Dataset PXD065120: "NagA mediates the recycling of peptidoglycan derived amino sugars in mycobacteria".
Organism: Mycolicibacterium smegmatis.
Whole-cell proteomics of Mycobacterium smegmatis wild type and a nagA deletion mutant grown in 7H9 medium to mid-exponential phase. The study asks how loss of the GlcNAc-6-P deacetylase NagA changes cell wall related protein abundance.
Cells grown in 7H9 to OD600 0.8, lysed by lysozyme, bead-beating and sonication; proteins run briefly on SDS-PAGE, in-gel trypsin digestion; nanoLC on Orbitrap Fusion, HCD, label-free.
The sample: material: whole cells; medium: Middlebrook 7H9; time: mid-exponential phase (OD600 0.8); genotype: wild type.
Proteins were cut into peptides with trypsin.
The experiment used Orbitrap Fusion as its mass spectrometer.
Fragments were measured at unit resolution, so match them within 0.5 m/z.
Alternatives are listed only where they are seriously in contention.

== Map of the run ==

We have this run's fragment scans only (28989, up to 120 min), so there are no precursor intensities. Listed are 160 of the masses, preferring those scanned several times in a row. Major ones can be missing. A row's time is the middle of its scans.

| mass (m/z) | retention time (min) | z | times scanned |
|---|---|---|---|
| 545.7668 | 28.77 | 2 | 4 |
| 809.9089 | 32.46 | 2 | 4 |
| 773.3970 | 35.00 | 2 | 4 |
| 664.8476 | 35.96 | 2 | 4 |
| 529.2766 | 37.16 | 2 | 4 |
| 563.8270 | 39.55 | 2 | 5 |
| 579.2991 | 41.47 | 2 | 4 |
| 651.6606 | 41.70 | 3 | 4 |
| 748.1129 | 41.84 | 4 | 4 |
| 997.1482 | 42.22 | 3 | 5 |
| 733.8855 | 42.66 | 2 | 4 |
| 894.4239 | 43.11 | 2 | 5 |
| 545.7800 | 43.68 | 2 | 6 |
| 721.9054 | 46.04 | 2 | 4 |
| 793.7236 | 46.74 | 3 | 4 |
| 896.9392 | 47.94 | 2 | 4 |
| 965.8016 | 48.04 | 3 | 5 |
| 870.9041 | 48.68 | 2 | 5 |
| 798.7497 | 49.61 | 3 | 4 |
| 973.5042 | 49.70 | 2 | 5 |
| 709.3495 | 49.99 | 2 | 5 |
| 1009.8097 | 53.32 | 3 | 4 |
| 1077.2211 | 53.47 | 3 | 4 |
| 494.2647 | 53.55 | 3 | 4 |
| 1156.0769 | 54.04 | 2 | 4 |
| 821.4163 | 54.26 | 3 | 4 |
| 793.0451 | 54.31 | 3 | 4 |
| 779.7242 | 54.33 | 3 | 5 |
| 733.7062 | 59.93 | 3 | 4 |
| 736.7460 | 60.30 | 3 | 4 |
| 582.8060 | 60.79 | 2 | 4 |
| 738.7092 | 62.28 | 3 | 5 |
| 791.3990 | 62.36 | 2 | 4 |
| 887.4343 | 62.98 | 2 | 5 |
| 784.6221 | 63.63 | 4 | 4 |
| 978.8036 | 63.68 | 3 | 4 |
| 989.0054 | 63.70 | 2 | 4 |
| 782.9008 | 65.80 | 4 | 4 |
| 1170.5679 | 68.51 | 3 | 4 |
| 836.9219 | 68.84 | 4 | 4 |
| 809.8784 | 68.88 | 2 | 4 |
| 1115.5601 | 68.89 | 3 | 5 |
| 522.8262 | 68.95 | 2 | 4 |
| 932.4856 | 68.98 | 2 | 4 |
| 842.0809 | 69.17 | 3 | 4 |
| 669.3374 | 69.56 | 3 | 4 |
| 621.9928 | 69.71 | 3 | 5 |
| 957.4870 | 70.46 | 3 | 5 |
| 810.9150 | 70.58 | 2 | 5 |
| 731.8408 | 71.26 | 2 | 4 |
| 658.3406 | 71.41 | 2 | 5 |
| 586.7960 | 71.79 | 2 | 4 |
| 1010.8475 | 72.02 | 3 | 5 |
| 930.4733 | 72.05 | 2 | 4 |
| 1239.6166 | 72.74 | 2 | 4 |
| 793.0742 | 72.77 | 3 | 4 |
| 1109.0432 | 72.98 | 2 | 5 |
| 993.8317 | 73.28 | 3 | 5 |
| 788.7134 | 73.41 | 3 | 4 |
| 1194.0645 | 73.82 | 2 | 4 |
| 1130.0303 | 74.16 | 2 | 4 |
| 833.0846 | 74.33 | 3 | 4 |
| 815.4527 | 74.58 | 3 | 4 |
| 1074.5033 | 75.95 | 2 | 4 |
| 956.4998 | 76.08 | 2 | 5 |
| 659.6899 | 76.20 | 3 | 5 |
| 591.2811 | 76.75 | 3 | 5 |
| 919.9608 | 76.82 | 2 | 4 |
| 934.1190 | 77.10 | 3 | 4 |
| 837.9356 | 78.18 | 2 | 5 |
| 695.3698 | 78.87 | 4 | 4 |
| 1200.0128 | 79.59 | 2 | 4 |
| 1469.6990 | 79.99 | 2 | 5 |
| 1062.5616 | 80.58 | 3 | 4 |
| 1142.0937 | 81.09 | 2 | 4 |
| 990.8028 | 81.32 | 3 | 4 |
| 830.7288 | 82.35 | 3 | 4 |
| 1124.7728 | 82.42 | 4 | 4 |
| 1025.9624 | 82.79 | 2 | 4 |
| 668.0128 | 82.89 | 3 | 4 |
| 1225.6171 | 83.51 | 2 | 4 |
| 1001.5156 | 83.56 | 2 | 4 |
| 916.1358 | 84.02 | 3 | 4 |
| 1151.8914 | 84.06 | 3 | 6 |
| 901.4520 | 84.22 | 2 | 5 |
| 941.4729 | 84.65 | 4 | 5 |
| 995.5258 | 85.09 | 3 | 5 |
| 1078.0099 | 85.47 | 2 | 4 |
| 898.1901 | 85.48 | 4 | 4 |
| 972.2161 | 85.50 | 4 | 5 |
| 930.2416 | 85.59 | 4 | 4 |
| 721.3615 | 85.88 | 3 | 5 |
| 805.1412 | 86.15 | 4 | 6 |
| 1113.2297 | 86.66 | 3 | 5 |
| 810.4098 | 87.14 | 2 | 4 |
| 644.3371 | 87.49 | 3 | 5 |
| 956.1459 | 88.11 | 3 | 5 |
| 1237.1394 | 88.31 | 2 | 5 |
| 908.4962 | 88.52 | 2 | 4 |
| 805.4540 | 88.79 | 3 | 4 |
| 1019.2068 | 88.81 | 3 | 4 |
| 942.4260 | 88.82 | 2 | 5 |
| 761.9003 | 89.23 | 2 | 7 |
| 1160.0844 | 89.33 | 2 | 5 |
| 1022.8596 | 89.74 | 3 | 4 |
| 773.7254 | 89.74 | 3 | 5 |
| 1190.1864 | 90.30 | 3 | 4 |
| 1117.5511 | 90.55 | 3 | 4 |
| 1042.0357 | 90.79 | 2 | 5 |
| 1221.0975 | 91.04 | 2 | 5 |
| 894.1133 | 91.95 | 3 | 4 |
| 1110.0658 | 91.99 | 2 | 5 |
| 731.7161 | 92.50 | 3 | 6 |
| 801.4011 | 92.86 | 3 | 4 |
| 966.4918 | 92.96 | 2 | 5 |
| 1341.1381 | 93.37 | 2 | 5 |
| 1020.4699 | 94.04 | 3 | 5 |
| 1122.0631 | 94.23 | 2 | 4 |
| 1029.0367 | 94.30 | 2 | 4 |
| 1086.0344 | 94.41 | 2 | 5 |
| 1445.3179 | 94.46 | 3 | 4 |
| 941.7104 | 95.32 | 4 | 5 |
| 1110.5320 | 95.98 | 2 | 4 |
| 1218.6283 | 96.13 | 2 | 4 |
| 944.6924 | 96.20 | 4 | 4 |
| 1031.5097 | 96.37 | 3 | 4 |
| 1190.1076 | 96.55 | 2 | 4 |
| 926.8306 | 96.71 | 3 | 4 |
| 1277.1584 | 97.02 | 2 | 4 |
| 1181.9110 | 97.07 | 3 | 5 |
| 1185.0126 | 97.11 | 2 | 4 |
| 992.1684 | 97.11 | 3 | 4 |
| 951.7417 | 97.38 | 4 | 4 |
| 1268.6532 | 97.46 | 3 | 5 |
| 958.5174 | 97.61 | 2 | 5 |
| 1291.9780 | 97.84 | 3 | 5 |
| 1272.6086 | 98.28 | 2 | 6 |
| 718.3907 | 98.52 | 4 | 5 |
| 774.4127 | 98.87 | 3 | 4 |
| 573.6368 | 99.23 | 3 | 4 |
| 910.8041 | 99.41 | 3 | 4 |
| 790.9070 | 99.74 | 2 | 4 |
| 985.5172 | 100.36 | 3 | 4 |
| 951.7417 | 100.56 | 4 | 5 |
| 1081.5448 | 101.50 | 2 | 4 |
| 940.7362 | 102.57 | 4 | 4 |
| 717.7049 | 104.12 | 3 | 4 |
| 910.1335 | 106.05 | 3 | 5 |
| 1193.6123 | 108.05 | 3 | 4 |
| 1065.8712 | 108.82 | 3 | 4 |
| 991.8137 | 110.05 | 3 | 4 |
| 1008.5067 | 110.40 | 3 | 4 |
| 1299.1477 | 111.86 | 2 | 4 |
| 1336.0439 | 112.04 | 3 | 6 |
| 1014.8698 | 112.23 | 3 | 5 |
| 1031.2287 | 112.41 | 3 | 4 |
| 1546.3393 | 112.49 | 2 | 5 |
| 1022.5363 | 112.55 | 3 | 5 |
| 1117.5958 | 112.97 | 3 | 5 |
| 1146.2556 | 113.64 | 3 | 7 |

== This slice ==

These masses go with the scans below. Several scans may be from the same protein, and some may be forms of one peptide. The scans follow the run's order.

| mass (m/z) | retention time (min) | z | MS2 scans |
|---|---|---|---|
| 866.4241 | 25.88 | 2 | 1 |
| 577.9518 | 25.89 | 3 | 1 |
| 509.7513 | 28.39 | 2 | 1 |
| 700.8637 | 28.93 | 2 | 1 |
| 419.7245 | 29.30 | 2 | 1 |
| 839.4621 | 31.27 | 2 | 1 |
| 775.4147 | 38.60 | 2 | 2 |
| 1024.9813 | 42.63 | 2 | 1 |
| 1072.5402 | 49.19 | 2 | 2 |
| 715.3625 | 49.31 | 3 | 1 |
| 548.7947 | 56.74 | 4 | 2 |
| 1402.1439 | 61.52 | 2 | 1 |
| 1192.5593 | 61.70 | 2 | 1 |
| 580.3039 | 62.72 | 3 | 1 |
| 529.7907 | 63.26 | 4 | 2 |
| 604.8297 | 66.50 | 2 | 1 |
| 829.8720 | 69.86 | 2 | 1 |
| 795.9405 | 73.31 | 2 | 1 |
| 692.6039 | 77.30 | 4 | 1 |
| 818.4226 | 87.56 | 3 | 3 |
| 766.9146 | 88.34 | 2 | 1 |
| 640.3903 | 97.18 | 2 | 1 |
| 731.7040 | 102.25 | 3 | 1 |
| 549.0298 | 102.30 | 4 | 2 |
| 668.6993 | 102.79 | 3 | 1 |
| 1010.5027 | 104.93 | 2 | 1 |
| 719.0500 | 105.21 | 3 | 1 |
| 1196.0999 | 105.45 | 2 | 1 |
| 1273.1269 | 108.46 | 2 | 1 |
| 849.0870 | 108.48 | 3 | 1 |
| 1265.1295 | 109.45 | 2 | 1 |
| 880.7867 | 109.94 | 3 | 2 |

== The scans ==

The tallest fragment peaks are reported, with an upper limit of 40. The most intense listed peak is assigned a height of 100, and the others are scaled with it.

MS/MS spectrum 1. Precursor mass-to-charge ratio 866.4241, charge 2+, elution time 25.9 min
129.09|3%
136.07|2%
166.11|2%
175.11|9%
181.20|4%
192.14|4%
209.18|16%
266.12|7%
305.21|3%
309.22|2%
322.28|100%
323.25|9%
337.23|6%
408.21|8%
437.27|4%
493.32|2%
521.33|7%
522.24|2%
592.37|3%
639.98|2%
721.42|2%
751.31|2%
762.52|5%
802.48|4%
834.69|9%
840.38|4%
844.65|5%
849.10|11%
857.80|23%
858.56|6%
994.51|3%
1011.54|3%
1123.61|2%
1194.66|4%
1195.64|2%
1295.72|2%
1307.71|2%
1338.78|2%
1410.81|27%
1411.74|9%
What each peak is: [(175.11, "y1"), (322.28, "y2"), (437.27, "y3"), (1011.54, "y8"), (762.52, "y14^2"), (209.18, "b2"), (266.12, "b3"), (337.23, "b4"), (408.21, "b5"), (521.33, "b6"), (592.37, "b7"), (721.42, "b8"), (1295.72, "b13"), (1410.81, "b14"), (305.21, "y2-NH3"), (994.51, "y8-NH3"), (1123.61, "y9-NH3"), (1194.66, "y10-NH3"), (1307.71, "y11-NH3"), (192.14, "b2-NH3"), (181.20, "a2"), (309.22, "a4"), (493.32, "a6"), (857.80, "precursor-H2O^2"), (522.24, "b6 M+1"), (1195.64, "y10-NH3 M+1"), (1411.74, "b14 M+1")]
Best match: AHGAALAETTSREDFR, secure
From: Anthranilate synthase component 1 (trpE, A0QX93)

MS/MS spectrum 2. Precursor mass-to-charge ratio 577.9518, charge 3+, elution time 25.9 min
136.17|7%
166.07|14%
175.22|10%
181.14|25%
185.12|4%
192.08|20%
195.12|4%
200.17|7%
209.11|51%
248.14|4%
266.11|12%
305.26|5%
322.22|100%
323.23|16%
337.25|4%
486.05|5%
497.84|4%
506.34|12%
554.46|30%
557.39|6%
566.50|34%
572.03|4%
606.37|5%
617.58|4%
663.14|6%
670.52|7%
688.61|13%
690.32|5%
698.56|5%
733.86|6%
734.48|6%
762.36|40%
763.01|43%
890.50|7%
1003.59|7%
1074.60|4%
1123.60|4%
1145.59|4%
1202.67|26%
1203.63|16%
The same neutral mass as scan 1, at another charge and at about the same time. Recurring here: scan 1's b2, b3, b4, y1, y2 and y14^2.
What each peak is: [(175.22, "y1"), (322.22, "y2"), (566.50, "y4"), (606.37, "y10^2"), (663.14, "y11^2"), (698.56, "y12^2"), (733.86, "y13^2"), (762.36, "y14^2"), (554.46, "y15^3"), (209.11, "b2"), (266.11, "b3"), (337.25, "b4"), (305.26, "y2-NH3"), (1123.60, "y9-NH3"), (192.08, "b2-NH3"), (248.14, "b3-H2O"), (181.14, "a2"), (572.03, "precursor-H2O^3")]
Best match: AHGAALAETTSREDFR, secure
From: Anthranilate synthase component 1 (trpE, A0QX93)

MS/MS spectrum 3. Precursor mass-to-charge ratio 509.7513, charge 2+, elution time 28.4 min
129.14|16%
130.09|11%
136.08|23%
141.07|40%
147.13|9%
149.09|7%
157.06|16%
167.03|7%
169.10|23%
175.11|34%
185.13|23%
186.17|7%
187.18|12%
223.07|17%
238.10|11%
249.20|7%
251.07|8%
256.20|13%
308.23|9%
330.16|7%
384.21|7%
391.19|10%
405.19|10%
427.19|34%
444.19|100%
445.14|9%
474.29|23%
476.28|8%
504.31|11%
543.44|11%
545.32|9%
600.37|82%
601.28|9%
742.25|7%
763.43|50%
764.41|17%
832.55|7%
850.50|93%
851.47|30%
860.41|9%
What each peak is: [(175.11, "y1"), (444.19, "y4"), (543.44, "y5"), (600.37, "y6"), (763.43, "y7"), (850.50, "y8"), (474.29, "y9^2"), (169.10, "b2"), (256.20, "b3"), (476.28, "b5"), (330.16, "y3-NH3"), (832.55, "y8-H2O"), (238.10, "b3-H2O"), (141.07, "a2"), (391.19, "a4"), (136.08, "immonium Y"), (445.14, "y4 M+1"), (601.28, "y6 M+1"), (764.41, "y7 M+1"), (851.47, "y8 M+1")]
Best match: APSYGVPGDR, secure
From: Fimbrial assembly protein FimA (MSMEG_1680, A0QT18)

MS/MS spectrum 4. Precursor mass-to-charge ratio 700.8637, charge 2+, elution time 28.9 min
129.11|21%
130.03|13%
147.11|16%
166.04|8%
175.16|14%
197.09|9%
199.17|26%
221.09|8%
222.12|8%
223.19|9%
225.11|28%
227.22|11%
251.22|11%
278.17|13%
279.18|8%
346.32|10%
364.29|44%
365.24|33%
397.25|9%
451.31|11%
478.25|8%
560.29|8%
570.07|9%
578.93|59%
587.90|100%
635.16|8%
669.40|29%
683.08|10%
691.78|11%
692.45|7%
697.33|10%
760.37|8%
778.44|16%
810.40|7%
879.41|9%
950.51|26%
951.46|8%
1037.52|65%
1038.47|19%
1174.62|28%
What each peak is: [(147.11, "y1"), (278.17, "y2"), (365.24, "y3"), (478.25, "y4"), (778.44, "y7"), (950.51, "y9"), (1037.52, "y10"), (1174.62, "y11"), (587.90, "y11^2"), (227.22, "b2"), (364.29, "b3"), (451.31, "b4"), (129.11, "y1-H2O"), (760.37, "y7-H2O"), (578.93, "y11-H2O^2"), (346.32, "b3-H2O"), (199.17, "a2"), (691.78, "precursor-H2O^2"), (951.46, "y9 M+1"), (1038.47, "y10 M+1")]
Best match: IIHSGDTQALSMK, secure
From: Uncharacterized protein (MSMEI_0076, I7FCE3)

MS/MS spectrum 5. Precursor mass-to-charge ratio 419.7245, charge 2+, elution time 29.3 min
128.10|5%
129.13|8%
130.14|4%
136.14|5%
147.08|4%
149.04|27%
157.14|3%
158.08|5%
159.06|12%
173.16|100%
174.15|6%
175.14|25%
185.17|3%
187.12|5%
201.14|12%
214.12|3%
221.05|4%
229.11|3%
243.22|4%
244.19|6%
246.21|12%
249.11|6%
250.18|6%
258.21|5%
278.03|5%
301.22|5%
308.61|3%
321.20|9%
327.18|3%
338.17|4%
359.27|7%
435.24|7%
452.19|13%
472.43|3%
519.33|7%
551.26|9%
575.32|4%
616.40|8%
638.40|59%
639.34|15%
What each peak is: [(175.14, "y1"), (159.06, "b2"), (359.27, "b4"), (157.14, "y1-H2O"), (575.32, "b6-H2O"), (246.21, "y2 or b3"), (136.14, "immonium Y")]
Best match: ASSLAYAR, outside chance
From: Deazaflavin-dependent nitroreductase family protein (MSMEG_5030, A0R292), if the peptide is right

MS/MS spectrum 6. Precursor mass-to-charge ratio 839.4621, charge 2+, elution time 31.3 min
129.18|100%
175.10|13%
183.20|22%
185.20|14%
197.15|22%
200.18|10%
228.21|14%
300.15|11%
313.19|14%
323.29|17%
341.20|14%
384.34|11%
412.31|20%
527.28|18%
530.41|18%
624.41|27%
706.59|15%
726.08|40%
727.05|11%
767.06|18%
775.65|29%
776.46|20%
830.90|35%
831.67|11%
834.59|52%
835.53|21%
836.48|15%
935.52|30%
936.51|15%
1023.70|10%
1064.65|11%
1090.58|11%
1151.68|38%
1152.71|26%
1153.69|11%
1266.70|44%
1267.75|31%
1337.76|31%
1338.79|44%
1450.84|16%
What each peak is: [(624.41, "y5"), (834.59, "y7"), (935.52, "y8"), (1064.65, "y9"), (1151.68, "y10"), (1266.70, "y11"), (1337.76, "y12"), (1450.84, "y13"), (726.08, "y13^2"), (775.65, "y14^2"), (228.21, "b2"), (341.20, "b3"), (412.31, "b4"), (527.28, "b5"), (129.18, "y1-H2O"), (323.29, "b3-H2O"), (200.18, "a2"), (313.19, "a3"), (384.34, "a4"), (830.90, "precursor-H2O^2"), (835.53, "y7 M+1"), (936.51, "y8 M+1"), (1152.71, "y10 M+1"), (1267.75, "y11 M+1")]
Best match: KVLADSETPLSAYRK, secure
From: Anthranilate synthase component 1 (trpE, A0QX93)

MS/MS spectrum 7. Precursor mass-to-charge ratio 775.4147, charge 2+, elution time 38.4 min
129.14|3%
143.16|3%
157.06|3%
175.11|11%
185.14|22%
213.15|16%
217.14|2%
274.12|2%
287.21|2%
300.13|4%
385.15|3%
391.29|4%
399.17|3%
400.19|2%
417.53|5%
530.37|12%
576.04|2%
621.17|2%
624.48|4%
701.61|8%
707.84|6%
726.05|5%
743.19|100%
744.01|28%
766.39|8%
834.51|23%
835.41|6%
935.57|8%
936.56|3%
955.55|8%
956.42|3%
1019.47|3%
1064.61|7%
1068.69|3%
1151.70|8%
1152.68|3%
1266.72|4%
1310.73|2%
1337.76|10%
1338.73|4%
Relative to scan 6, the neutral mass is about 128.09 Da lighter. Recurring here: that scan's y5, y7, y8, y9, y10, y11, y12 and y13^2. Shifted by that mass: that scan's b3 to 213.15 (b2 here), b5 to 399.17 (b4 here).
What each peak is: [(624.48, "y5"), (834.51, "y7"), (935.57, "y8"), (1064.61, "y9"), (1151.70, "y10"), (1266.72, "y11"), (1337.76, "y12"), (726.05, "y13^2"), (213.15, "b2"), (399.17, "b4"), (129.14, "y1-H2O"), (185.14, "a2"), (766.39, "precursor-H2O^2"), (835.41, "y7 M+1"), (936.56, "y8 M+1"), (1152.68, "y10 M+1"), (1338.73, "y12 M+1")]
Best match: VLADSETPLSAYRK, secure
From: Anthranilate synthase component 1 (trpE, A0QX93)

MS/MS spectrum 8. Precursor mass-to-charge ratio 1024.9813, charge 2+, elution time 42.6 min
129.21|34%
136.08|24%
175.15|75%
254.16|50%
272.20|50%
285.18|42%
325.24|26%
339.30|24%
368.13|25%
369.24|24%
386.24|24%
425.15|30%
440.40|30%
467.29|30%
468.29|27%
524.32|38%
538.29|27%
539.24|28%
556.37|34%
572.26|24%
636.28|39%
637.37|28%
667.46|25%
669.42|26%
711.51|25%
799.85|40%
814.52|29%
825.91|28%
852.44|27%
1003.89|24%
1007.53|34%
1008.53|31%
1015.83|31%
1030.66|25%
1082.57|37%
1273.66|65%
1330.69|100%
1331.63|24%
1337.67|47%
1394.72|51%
What each peak is: [(175.15, "y1"), (636.28, "y5"), (852.44, "y7"), (1082.57, "y9"), (1337.67, "y12"), (669.42, "y12^2"), (1394.72, "y13"), (272.20, "b3"), (556.37, "b6"), (254.16, "b3-H2O"), (467.29, "b5-H2O"), (538.29, "b6-H2O"), (539.24, "b6-NH3"), (1015.83, "precursor-H2O^2")]
Best match: GITVNAVGPGTTETDM(ox)NAER, probable
From: 3-ketoacyl-ACP/CoA redutase (MSMEG_2029, A0QU03)

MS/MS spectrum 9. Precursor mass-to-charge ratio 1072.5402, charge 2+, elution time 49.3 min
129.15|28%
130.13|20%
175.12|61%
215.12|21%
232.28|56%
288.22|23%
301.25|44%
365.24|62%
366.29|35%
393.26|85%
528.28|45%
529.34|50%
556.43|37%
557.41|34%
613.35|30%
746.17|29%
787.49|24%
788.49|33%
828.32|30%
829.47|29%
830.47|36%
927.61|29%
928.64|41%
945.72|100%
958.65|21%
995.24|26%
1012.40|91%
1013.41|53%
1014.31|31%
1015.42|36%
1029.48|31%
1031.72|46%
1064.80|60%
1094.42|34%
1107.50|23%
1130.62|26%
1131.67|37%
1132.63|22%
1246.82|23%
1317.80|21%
What each peak is: [(175.12, "y1"), (288.22, "y2"), (529.34, "y4"), (958.65, "y8"), (1029.48, "y9"), (1130.62, "y10"), (393.26, "b4"), (556.43, "b5"), (613.35, "b6"), (828.32, "b8"), (129.15, "a2"), (365.24, "a4"), (528.28, "a5")]
Best match: VGVHYGTNADTAEQTAQLIR, secure
From: 3-ketoacyl-ACP/CoA redutase (MSMEG_2029, A0QU03)

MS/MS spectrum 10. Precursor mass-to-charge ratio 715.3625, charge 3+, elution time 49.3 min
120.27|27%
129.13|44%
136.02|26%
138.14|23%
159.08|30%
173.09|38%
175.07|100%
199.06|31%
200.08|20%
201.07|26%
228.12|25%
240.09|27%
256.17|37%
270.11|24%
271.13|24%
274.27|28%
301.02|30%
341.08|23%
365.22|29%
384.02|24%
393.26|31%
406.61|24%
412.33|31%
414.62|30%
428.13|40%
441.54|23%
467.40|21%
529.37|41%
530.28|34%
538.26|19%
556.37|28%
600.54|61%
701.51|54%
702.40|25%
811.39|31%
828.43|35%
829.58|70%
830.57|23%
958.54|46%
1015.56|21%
The same neutral mass as scan 9, at another charge and at about the same time. Recurring here: scan 9's b4, b5, b8, y1, y4 and y8.
What each peak is: [(175.07, "y1"), (529.37, "y4"), (600.54, "y5"), (301.02, "y5^2"), (701.51, "y6"), (829.58, "y7"), (958.54, "y8"), (256.17, "b3"), (393.26, "b4"), (556.37, "b5"), (828.43, "b8"), (271.13, "y2-NH3"), (538.26, "b5-H2O"), (811.39, "b8-NH3"), (129.13, "a2"), (228.12, "a3"), (365.22, "a4"), (136.02, "immonium Y"), (702.40, "y6 M+1"), (830.57, "y7 M+1")]
Best match: VGVHYGTNADTAEQTAQLIR, secure
From: 3-ketoacyl-ACP/CoA redutase (MSMEG_2029, A0QU03)

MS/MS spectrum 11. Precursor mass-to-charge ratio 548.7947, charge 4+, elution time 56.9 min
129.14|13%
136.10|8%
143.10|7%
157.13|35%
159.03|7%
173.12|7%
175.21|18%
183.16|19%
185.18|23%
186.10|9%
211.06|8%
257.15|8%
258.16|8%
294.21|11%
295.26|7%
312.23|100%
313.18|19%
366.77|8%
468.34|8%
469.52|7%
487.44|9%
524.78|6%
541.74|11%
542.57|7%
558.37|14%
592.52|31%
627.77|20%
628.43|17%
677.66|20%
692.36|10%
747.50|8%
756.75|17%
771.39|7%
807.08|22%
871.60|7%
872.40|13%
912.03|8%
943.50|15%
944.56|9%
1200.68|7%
What each peak is: [(175.21, "y1"), (312.23, "y2"), (692.36, "y6"), (468.34, "y8^2"), (541.74, "y9^2"), (592.52, "y10^2"), (627.77, "y11^2"), (677.66, "y12^2"), (756.75, "y14^2"), (807.08, "y15^2"), (912.03, "y17^2"), (185.18, "b2"), (294.21, "y2-H2O"), (747.50, "y14-H2O^2"), (157.13, "a2 or y1-H2O")]
Best match: ALGQPLTSAVATFSRPAPDHR, secure
From: Anthranilate synthase component 1 (trpE, A0QX93)

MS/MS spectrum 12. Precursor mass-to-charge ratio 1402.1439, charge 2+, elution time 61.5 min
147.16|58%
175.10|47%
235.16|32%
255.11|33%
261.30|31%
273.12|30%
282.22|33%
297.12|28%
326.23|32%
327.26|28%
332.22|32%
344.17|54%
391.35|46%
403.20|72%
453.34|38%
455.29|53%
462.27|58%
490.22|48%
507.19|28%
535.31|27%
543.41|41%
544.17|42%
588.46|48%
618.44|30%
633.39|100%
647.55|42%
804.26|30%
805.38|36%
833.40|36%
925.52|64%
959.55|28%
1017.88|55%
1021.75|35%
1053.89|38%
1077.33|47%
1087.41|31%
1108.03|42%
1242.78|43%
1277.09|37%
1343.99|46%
What each peak is: [(147.16, "y1"), (261.30, "y2"), (332.22, "y3"), (403.20, "y4"), (633.39, "y6"), (925.52, "y8"), (1242.78, "y11"), (273.12, "b3"), (344.17, "b4"), (507.19, "b5"), (805.38, "b8"), (255.11, "b3-H2O"), (326.23, "b4-H2O"), (490.22, "b5-NH3"), (959.55, "b11-NH3")]
Best match: NGTAYVQAGGGVVADSNGPYEYTEAANK, probable
From: Anthranilate synthase component 1 (trpE, A0QX93)

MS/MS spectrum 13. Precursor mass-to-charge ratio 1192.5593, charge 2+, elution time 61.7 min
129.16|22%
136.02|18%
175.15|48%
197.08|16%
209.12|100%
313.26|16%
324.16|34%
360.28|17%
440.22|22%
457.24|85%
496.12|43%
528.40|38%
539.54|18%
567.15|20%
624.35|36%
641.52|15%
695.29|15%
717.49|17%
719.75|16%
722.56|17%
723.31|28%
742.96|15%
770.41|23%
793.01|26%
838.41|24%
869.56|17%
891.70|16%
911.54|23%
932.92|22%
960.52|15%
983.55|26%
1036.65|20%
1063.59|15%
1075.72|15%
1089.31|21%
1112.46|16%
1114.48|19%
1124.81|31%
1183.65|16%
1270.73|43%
What each peak is: [(175.15, "y1"), (360.28, "y3"), (457.24, "y4"), (528.40, "y5"), (641.52, "y6"), (770.41, "y7"), (869.56, "y8"), (983.55, "y9"), (1112.46, "y10"), (1183.65, "y11"), (1270.73, "y12"), (717.49, "y13^2"), (209.12, "b2"), (324.16, "b3"), (496.12, "b5"), (567.15, "b6"), (624.35, "b7"), (723.31, "b8"), (838.41, "b9"), (1114.48, "b11"), (440.22, "y4-NH3"), (695.29, "a8"), (136.02, "immonium Y")]
Best match: AHDGDAGVDLYSAENVELAPGQR, secure
From: Deoxyuridine 5'-triphosphate nucleotidohydrolase (dut, A0QW08)

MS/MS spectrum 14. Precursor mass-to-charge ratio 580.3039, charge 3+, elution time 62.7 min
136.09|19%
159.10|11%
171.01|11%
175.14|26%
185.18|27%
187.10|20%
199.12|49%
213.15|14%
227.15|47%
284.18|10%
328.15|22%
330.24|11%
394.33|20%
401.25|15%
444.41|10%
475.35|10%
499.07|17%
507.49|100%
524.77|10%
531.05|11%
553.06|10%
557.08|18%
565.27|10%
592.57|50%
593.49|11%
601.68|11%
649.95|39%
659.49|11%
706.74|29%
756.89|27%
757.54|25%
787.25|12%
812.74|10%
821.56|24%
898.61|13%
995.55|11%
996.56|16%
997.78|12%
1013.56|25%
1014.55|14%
What each peak is: [(175.14, "y1"), (444.41, "y3"), (394.33, "y6^2"), (1013.56, "y8"), (507.49, "y8^2"), (557.08, "y9^2"), (592.57, "y10^2"), (649.95, "y11^2"), (706.74, "y12^2"), (756.89, "y13^2"), (821.56, "y14^2"), (227.15, "b2"), (328.15, "b3"), (995.55, "y8-H2O"), (996.56, "y8-NH3"), (199.12, "a2"), (1014.55, "y8 M+1")]
Best match: PETIDAVPEIDDLRR, secure
From: Intracellular chorismate mutase (MSMEG_5536, A0R3N5)

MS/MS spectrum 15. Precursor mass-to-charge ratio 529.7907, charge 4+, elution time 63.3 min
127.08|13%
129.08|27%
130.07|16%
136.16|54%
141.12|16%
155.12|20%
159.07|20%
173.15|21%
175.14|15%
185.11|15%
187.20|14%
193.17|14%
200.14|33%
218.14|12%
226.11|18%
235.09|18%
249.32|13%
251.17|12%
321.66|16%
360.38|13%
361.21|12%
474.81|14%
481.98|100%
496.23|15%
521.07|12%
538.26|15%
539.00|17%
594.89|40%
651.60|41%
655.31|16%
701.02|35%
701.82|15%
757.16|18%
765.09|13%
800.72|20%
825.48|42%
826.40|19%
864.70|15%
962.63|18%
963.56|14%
What each peak is: [(175.14, "y1"), (360.38, "y3"), (249.32, "y4^2"), (655.31, "y6"), (825.48, "y8"), (481.98, "y9^2"), (538.26, "y10^2"), (594.89, "y11^2"), (651.60, "y12^2"), (701.02, "y13^2"), (765.09, "y14^2"), (800.72, "y15^2"), (864.70, "y17^2"), (193.17, "a2"), (962.63, "y9 or b20-H2O^2"), (136.16, "immonium Y"), (826.40, "y8 M+1")]
Best match: YGPAGAAQVLLIHGLTGHGQR, secure
From: Hydrolase, alpha/beta fold LipV (lipV, I7FA07)

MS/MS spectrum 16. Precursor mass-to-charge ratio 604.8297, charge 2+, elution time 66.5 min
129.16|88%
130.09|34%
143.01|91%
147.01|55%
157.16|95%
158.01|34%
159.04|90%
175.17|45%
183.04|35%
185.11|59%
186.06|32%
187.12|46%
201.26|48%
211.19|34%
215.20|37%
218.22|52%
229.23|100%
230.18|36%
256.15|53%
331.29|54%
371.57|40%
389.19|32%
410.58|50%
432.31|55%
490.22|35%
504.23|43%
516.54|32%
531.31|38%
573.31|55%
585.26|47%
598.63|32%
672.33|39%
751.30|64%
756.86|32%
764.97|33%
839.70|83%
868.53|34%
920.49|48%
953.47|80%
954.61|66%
What each peak is: [(147.01, "y1"), (218.22, "y2"), (331.29, "y3"), (432.31, "y4"), (751.30, "y7"), (953.47, "y9"), (143.01, "b2"), (256.15, "b3"), (129.16, "y1-H2O")]
Best match: AALDSFTATLAK, secure
From: 3-ketoacyl-ACP/CoA redutase (MSMEG_2029, A0QU03)

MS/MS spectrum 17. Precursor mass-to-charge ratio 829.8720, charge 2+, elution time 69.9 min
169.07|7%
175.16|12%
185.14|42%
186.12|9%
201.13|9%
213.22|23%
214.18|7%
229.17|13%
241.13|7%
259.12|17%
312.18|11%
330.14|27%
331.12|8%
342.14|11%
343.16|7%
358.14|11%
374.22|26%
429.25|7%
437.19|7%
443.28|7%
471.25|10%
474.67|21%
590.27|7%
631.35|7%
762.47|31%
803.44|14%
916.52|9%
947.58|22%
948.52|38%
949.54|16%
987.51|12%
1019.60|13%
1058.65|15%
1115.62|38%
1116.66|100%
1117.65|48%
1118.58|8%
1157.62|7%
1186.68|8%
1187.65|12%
What each peak is: [(175.16, "y1"), (437.19, "y3"), (762.47, "y6"), (948.52, "y8"), (474.67, "y8^2"), (1019.60, "y9"), (259.12, "b2-H2O"), (949.54, "y8 M+1")]
Best match: FEM(ox)DTAADPLDVYR, probable
From: Anthranilate synthase component 1 (trpE, A0QX93)

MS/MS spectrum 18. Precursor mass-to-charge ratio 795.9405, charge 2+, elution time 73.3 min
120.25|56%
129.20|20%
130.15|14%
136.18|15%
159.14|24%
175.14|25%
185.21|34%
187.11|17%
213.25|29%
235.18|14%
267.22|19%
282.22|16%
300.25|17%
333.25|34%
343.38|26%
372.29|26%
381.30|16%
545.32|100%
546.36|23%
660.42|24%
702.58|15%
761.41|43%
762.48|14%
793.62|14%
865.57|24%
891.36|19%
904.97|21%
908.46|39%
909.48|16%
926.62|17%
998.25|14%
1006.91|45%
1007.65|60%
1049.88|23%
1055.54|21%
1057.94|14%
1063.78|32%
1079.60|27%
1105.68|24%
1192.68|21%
What each peak is: [(372.29, "y4"), (702.58, "y8"), (865.57, "y9"), (1079.60, "y11"), (1192.68, "y12"), (213.25, "b2"), (300.25, "b3"), (129.20, "y1-H2O"), (282.22, "b3-H2O"), (381.30, "b4-H2O"), (185.21, "a2"), (136.18, "immonium Y")]
Best match: LVSVIDVYTGTAPGAK, probable
From: Acyl-CoA dehydrogenase, type 2, C-terminal domain protein (MSMEI_2032, I7FI95)

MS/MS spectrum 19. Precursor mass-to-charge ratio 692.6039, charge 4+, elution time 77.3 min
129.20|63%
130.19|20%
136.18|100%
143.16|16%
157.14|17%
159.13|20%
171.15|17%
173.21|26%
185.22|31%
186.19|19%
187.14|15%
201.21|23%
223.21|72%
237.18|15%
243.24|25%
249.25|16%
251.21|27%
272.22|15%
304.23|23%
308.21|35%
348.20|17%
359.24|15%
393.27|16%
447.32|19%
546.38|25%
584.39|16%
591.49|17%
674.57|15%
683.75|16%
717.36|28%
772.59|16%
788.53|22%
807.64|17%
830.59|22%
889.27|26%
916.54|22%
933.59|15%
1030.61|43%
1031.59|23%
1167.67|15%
What each peak is: [(933.59, "y8"), (1030.61, "y9"), (1167.67, "y10"), (584.39, "y10^2"), (683.75, "y12^2"), (807.64, "y14^2"), (889.27, "y15^2"), (251.21, "b2"), (308.21, "b3"), (129.20, "y1-H2O"), (243.24, "y2-NH3"), (916.54, "y8-NH3"), (674.57, "y12-H2O^2"), (223.21, "a2"), (393.27, "a4"), (136.18, "immonium Y"), (1031.59, "y9 M+1")]
Best match: SYGLIEDNVYTFVVHPDSNKTQIK, probable
From: Large ribosomal subunit protein uL23 (rplW, A0QSD3)

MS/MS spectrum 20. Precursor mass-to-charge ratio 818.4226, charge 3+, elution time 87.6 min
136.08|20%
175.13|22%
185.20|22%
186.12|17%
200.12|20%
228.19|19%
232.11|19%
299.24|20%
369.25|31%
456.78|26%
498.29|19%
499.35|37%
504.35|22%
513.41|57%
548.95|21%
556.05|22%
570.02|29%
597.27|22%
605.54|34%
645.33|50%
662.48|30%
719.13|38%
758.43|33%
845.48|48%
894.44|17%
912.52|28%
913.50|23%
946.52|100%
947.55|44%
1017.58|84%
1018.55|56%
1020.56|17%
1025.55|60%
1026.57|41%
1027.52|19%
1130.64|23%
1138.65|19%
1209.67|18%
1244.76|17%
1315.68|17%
What each peak is: [(175.13, "y1"), (232.11, "y2"), (369.25, "y3"), (185.20, "y3^2"), (498.29, "y4"), (645.33, "y5"), (758.43, "y6"), (845.48, "y7"), (946.52, "y8"), (1017.58, "y9"), (1130.64, "y10"), (1244.76, "y11"), (1315.68, "y12"), (228.19, "b3"), (912.52, "b10"), (456.78, "b10^2"), (1025.55, "b11"), (513.41, "b11^2"), (1138.65, "b12"), (570.02, "b12^2"), (1209.67, "b13"), (605.54, "b13^2"), (662.48, "b14^2"), (719.13, "b15^2"), (894.44, "b10-H2O"), (200.12, "a3"), (947.55, "y8 M+1"), (1018.55, "y9 M+1")]
Best match: LGGSSSHQSALLANLATSLFEHGR, secure
From: Large ribosomal subunit protein bL17 (rplQ, A0QSL9)

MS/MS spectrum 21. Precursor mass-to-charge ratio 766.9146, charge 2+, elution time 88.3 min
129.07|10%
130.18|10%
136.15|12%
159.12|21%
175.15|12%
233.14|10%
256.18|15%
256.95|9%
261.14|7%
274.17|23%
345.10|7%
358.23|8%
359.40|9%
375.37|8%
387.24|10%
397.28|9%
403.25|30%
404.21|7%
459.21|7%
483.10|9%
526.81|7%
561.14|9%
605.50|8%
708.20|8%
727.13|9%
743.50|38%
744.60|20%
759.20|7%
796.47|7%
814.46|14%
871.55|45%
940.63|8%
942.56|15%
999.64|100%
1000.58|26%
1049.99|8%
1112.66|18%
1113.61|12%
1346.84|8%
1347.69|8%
What each peak is: [(175.15, "y1"), (375.37, "y3"), (743.50, "y7"), (814.46, "y8"), (871.55, "y9"), (942.56, "y10"), (999.64, "y11"), (1112.66, "y12"), (1346.84, "y14"), (358.23, "y3-NH3"), (796.47, "y8-H2O"), (403.25, "b3-H2O"), (256.18, "y2-H2O or b2-H2O"), (274.17, "b2 or y2"), (744.60, "y7 M+1"), (1000.58, "y11 M+1"), (1113.61, "y12 M+1"), (1347.69, "y14 M+1")]
Best match: WSFIGAGAPSALTVR, secure
From: Anthranilate synthase component 1 (trpE, A0QX93)

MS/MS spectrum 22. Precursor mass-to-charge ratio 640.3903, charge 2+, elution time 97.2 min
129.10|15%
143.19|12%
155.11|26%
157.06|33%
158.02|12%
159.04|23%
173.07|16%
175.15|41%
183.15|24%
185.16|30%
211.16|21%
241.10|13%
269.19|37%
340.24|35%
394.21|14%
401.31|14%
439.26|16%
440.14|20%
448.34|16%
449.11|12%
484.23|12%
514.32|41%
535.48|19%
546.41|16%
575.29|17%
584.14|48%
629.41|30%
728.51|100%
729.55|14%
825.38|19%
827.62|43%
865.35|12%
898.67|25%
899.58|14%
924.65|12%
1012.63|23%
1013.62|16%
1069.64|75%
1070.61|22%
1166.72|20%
What each peak is: [(175.15, "y1"), (401.31, "y3"), (514.32, "y4"), (629.41, "y5"), (728.51, "y6"), (827.62, "y7"), (898.67, "y8"), (1012.63, "y9"), (1069.64, "y10"), (535.48, "y10^2"), (1166.72, "y11"), (584.14, "y11^2"), (211.16, "b2"), (157.06, "y1-H2O"), (183.15, "a2"), (729.55, "y6 M+1"), (899.58, "y8 M+1"), (1013.62, "y9 M+1"), (1070.61, "y10 M+1")]
Best match: LPGNAVVDILLR, secure
From: ATPase (MSMEI_4917, I7GDF3)

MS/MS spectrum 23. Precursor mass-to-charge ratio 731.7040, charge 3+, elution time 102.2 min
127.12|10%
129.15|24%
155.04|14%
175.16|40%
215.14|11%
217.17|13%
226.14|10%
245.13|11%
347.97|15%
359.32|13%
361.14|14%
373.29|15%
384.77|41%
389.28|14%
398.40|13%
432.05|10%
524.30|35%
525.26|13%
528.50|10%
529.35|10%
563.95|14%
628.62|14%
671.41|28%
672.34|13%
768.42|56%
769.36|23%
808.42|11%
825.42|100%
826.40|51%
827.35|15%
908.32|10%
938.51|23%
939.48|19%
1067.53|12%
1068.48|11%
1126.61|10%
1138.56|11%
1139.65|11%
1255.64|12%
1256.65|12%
What each peak is: [(175.16, "y1"), (361.14, "y3"), (524.30, "y4"), (671.41, "y5"), (768.42, "y6"), (384.77, "y6^2"), (825.42, "y7"), (938.51, "y8"), (1067.53, "y9"), (1138.56, "y10"), (359.32, "b3"), (347.97, "b6^2"), (398.40, "b7^2"), (528.50, "b9^2"), (1126.61, "b10"), (563.95, "b10^2"), (1255.64, "b11"), (628.62, "b11^2"), (808.42, "y7-NH3"), (226.14, "b2-H2O"), (525.26, "y4 M+1"), (672.34, "y5 M+1"), (769.36, "y6 M+1"), (826.40, "y7 M+1"), (1256.65, "b11 M+1")]
Best match: DKDVVHTLFAEIGPFYADR, secure
From: Large ribosomal subunit protein bL17 (rplQ, A0QSL9)

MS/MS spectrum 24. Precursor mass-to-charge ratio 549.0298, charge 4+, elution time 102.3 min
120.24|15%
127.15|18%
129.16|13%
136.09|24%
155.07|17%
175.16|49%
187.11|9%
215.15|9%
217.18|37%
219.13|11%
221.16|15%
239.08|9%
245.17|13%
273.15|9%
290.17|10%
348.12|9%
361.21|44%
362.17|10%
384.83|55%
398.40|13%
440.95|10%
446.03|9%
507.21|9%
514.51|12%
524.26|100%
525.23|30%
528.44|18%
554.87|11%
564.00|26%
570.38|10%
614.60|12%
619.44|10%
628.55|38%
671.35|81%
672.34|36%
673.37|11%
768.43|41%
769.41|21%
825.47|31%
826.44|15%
The same neutral mass as scan 23, at another charge and at about the same time. Shared peaks include scan 23's b11^2, y1, y3, y4, y5, y6, y6^2 and y7.
What each peak is: [(175.16, "y1"), (290.17, "y2"), (361.21, "y3"), (524.26, "y4"), (671.35, "y5"), (768.43, "y6"), (384.83, "y6^2"), (825.47, "y7"), (398.40, "b7^2"), (528.44, "b9^2"), (564.00, "b10^2"), (628.55, "b11^2"), (273.15, "y2-NH3"), (507.21, "y4-NH3"), (554.87, "b10-H2O^2"), (619.44, "b11-H2O^2"), (120.24, "immonium F"), (136.09, "immonium Y"), (362.17, "y3 M+1"), (525.23, "y4 M+1"), (672.34, "y5 M+1"), (769.41, "y6 M+1"), (826.44, "y7 M+1")]
Best match: DKDVVHTLFAEIGPFYADR, secure
From: Large ribosomal subunit protein bL17 (rplQ, A0QSL9)

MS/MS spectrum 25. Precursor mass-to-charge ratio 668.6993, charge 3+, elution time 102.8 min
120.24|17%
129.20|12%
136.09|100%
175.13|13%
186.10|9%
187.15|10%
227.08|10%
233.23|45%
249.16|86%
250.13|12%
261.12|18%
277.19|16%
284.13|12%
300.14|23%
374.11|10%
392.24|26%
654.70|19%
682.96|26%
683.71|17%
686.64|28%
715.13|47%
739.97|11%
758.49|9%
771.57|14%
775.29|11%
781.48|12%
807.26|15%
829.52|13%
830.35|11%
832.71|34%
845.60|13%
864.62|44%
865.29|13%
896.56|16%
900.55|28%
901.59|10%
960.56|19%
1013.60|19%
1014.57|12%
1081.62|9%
What each peak is: [(175.13, "y1"), (845.60, "y7"), (960.56, "y8"), (686.64, "y12^2"), (715.13, "y13^2"), (771.57, "y14^2"), (807.26, "y15^2"), (864.62, "y16^2"), (277.19, "b2"), (392.24, "b3"), (374.11, "b3-H2O"), (249.16, "a2"), (136.09, "immonium Y")]
Best match: YIDALGPEGKDLAM(ox)LLLR, probable
From: Intracellular chorismate mutase (MSMEG_5536, A0R3N5)

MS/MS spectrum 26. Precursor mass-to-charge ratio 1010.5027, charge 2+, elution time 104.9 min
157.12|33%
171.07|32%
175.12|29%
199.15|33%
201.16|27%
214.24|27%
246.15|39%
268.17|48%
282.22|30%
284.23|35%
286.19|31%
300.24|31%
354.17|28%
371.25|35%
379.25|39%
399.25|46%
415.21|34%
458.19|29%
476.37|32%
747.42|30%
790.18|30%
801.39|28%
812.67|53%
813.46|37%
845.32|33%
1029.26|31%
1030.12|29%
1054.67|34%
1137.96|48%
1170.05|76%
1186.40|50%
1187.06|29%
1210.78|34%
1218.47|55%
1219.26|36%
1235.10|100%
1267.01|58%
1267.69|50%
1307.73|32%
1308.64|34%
What each peak is: [(175.12, "y1"), (246.15, "y2"), (476.37, "y4"), (747.42, "y7"), (1307.73, "y13"), (171.07, "b2"), (157.12, "y1-H2O"), (458.19, "y4-H2O"), (282.22, "b3-NH3")]
Best match: VAQADDISGVVAFLASDDAR, probable
From: 3-ketoacyl-ACP/CoA redutase (MSMEG_2029, A0QU03)

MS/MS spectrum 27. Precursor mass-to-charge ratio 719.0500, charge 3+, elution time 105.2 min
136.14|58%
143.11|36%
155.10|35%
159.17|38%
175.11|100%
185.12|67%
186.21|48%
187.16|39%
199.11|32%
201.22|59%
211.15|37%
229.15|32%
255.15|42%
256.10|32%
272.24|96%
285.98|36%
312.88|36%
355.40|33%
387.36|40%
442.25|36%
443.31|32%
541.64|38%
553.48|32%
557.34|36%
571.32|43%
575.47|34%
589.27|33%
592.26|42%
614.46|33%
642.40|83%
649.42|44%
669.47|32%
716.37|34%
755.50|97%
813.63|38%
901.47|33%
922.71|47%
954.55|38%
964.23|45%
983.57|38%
What each peak is: [(175.11, "y1"), (272.24, "y2"), (442.25, "y4"), (571.32, "y5"), (642.40, "y6"), (755.50, "y7"), (954.55, "y9"), (716.37, "b7")]
Best match: TTALQNSIEATAAQIAEGLPR, probable
From: ATPase (MSMEI_4917, I7GDF3)

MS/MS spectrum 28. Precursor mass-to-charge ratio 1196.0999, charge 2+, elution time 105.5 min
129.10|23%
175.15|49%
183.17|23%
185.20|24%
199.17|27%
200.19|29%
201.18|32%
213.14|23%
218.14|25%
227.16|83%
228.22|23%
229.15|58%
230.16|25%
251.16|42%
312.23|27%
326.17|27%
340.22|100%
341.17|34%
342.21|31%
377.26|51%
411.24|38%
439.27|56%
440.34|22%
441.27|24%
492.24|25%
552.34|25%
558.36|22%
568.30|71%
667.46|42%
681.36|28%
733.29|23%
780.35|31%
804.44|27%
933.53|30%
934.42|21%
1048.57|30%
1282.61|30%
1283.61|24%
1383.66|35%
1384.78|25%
What each peak is: [(175.15, "y1"), (377.26, "y3"), (492.24, "y4"), (733.29, "y7"), (804.44, "y8"), (933.53, "y9"), (1048.57, "y10"), (1282.61, "y12"), (1383.66, "y13"), (229.15, "b2"), (439.27, "b4"), (568.30, "b5"), (681.36, "b6"), (780.35, "b7"), (201.18, "a2"), (411.24, "a4"), (440.34, "b4 M+1"), (934.42, "y9 M+1"), (1283.61, "y12 M+1"), (1384.78, "y13 M+1")]
Best match: VELPELVEVTSFDEAGLADTTR, secure
From: Deoxyuridine 5'-triphosphate nucleotidohydrolase (dut, A0QW08)

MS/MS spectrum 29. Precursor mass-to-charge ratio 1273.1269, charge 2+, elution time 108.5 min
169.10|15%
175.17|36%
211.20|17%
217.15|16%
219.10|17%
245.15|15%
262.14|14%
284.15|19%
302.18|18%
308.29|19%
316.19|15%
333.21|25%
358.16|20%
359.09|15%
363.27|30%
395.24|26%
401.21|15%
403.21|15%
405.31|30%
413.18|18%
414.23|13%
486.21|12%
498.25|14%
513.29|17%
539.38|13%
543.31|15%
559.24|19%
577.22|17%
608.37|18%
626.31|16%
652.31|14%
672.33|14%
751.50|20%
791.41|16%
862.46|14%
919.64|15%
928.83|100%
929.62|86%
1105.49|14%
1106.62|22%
What each peak is: [(175.17, "y1"), (405.31, "y3"), (1105.49, "y9"), (928.83, "y17^2"), (302.18, "b3"), (577.22, "b6"), (284.15, "b3-H2O"), (559.24, "b6-H2O"), (672.33, "b7-H2O")]
Best match: TEAM(ox)AGLPPLSSGLVGFFAYDMVR, probable
From: Anthranilate synthase component 1 (trpE, A0QX93)

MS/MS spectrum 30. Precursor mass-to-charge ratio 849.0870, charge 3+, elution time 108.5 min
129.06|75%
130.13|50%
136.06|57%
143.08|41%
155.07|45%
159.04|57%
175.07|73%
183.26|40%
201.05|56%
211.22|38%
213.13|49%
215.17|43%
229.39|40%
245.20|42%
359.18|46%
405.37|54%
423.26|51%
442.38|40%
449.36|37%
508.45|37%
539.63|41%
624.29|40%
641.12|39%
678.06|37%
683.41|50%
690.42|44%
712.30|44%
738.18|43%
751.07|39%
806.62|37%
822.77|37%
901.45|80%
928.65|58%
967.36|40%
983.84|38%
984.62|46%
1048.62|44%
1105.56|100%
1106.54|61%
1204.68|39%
Same neutral mass as scan 29, in a different charge state and at about the same time. Shared peaks include scan 29's y1, y3, y9 and y17^2.
What each peak is: [(175.07, "y1"), (405.37, "y3"), (683.41, "y5"), (901.45, "y7"), (1048.62, "y8"), (1105.56, "y9"), (1204.68, "y10"), (928.65, "y17^2"), (449.36, "b4"), (690.42, "b7"), (213.13, "b2-H2O"), (136.06, "immonium Y"), (1106.54, "y9 M+1")]
Best match: TEAM(ox)AGLPPLSSGLVGFFAYDMVR, probable
From: Anthranilate synthase component 1 (trpE, A0QX93)

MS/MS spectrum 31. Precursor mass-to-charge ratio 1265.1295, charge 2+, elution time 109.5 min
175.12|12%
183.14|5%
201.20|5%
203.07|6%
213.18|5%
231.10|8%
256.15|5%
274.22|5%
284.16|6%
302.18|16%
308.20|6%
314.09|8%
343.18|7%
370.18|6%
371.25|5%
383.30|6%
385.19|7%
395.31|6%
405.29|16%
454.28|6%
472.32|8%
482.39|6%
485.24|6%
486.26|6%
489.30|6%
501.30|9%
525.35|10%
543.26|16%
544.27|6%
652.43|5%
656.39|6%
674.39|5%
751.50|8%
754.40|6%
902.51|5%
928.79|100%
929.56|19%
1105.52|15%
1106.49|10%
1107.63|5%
Compared with scan 30, this peptide measures about 15.99 Da lighter. The peaks in common include scan 30's y1, y3, y9 and y17^2. Shifted by that mass: that scan's b7 to 674.39.
What each peak is: [(175.12, "y1"), (405.29, "y3"), (754.40, "y6"), (1105.52, "y9"), (928.79, "y17^2"), (231.10, "b2"), (302.18, "b3"), (674.39, "b7"), (256.15, "y2-H2O"), (213.18, "b2-H2O"), (284.16, "b3-H2O"), (543.26, "b6-H2O"), (656.39, "b7-H2O"), (203.07, "a2"), (1106.49, "y9 M+1")]
Best match: TEAMAGLPPLSSGLVGFFAYDMVR, probable
From: Anthranilate synthase component 1 (trpE, A0QX93)

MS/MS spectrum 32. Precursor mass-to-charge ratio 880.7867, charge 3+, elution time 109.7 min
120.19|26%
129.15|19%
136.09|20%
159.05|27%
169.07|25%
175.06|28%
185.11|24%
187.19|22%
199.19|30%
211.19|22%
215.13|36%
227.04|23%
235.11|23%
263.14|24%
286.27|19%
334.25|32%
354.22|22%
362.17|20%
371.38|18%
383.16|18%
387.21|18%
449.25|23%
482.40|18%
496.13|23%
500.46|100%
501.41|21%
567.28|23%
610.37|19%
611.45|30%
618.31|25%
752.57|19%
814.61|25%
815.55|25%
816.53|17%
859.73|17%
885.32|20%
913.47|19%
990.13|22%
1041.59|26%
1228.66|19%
What each peak is: [(500.46, "y4"), (814.61, "y6"), (913.47, "y7"), (1041.59, "y8"), (215.13, "b2"), (362.17, "b3"), (129.15, "y1-H2O"), (482.40, "y4-H2O"), (610.37, "y5-H2O"), (611.45, "y5-NH3"), (187.19, "a2"), (334.25, "a3"), (120.19, "immonium F"), (159.05, "immonium W"), (501.41, "y4 M+1")]
Best match: VDFADDPIGDLAALWQVWQPQKK, probable
From: Fimbrial assembly protein FimA (MSMEG_1680, A0QT18)

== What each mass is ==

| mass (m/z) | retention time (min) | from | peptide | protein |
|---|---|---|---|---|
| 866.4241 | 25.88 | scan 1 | AHGAALAETTSREDFR | trpE |
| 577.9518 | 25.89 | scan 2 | AHGAALAETTSREDFR | trpE |
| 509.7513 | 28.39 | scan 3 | APSYGVPGDR | Fimbrial assembly protein FimA (A0QT18) |
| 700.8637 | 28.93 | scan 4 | IIHSGDTQALSMK | Uncharacterized protein (I7FCE3) |
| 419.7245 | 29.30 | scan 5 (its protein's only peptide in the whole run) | ASSLAYAR (only a guess) | Deazaflavin-dependent nitroreductase family protein (A0R292), if the peptide is right (rests on one peptide) |
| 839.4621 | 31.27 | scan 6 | KVLADSETPLSAYRK | trpE |
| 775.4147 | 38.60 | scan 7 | VLADSETPLSAYRK | trpE |
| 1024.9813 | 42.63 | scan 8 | GITVNAVGPGTTETDM(ox)NAER | 3-ketoacyl-ACP/CoA redutase (A0QU03) |
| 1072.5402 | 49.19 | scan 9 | VGVHYGTNADTAEQTAQLIR | 3-ketoacyl-ACP/CoA redutase (A0QU03) |
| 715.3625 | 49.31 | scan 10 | VGVHYGTNADTAEQTAQLIR | 3-ketoacyl-ACP/CoA redutase (A0QU03) |
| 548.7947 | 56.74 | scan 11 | ALGQPLTSAVATFSRPAPDHR | trpE |
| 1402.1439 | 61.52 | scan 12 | NGTAYVQAGGGVVADSNGPYEYTEAANK | trpE |
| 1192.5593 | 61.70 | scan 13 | AHDGDAGVDLYSAENVELAPGQR | dut |
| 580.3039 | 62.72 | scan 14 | PETIDAVPEIDDLRR | MSMEG_5536 |
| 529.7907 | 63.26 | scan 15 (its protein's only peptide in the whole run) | YGPAGAAQVLLIHGLTGHGQR | lipV (rests on one peptide) |
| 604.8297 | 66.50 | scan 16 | AALDSFTATLAK | 3-ketoacyl-ACP/CoA redutase (A0QU03) |
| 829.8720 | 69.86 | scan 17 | FEM(ox)DTAADPLDVYR | trpE |
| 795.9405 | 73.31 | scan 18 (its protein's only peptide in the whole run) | LVSVIDVYTGTAPGAK | Acyl-CoA dehydrogenase, type 2, C-terminal domain protein (I7FI95) (rests on one peptide) |
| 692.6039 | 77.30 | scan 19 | SYGLIEDNVYTFVVHPDSNKTQIK | rplW |
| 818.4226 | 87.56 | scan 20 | LGGSSSHQSALLANLATSLFEHGR | rplQ |
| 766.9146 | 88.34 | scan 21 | WSFIGAGAPSALTVR | trpE |
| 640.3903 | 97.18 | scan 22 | LPGNAVVDILLR | ATPase (I7GDF3) |
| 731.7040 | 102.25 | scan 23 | DKDVVHTLFAEIGPFYADR | rplQ |
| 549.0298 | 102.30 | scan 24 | DKDVVHTLFAEIGPFYADR | rplQ |
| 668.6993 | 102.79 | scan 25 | YIDALGPEGKDLAM(ox)LLLR | MSMEG_5536 |
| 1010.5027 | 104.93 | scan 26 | VAQADDISGVVAFLASDDAR | 3-ketoacyl-ACP/CoA redutase (A0QU03) |
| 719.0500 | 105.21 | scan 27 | TTALQNSIEATAAQIAEGLPR | ATPase (I7GDF3) |
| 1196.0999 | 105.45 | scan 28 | VELPELVEVTSFDEAGLADTTR | dut |
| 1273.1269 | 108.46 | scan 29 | TEAM(ox)AGLPPLSSGLVGFFAYDMVR | trpE |
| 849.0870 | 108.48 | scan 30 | TEAM(ox)AGLPPLSSGLVGFFAYDMVR | trpE |
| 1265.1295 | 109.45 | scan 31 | TEAMAGLPPLSSGLVGFFAYDMVR | trpE |
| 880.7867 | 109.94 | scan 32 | VDFADDPIGDLAALWQVWQPQKK | Fimbrial assembly protein FimA (A0QT18) |

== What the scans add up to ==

- Scans 1, 2, 6, 7, 11, 12, 17, 21, 29, 30 and 31: 8 peptides of Anthranilate synthase component 1 (trpE, A0QX93). These scans cover residues 18-33, 47-61, 84-98, 131-154, 223-243, 276-289 and 480-507 of its 524 residues.
- Scans 3 and 32: 2 peptides of Fimbrial assembly protein FimA (MSMEG_1680, A0QT18). These scans cover residues 181-203 and 215-224 of its 224 residues.
- Scans 8, 9, 10, 16 and 26: 4 peptides of 3-ketoacyl-ACP/CoA redutase (MSMEG_2029, A0QU03). These scans cover residues 36-55, 164-175, 181-200 and 219-238 of its 253 residues.
- Scans 13 and 28: 2 peptides of Deoxyuridine 5'-triphosphate nucleotidohydrolase (dut, A0QW08). These scans cover residues 20-42 and 119-140 of its 154 residues.
- Scans 14 and 25: 2 peptides of Intracellular chorismate mutase (MSMEG_5536, A0R3N5). These scans cover residues 18-32 and 79-96 of its 104 residues.
- Scans 20, 23 and 24: 2 peptides of Large ribosomal subunit protein bL17 (rplQ, A0QSL9). These scans cover residues 10-33 and 72-90 of its 199 residues.
- Scans 22 and 27: 2 peptides of ATPase (MSMEI_4917, I7GDF3). These scans cover residues 701-733 of its 1149 residues.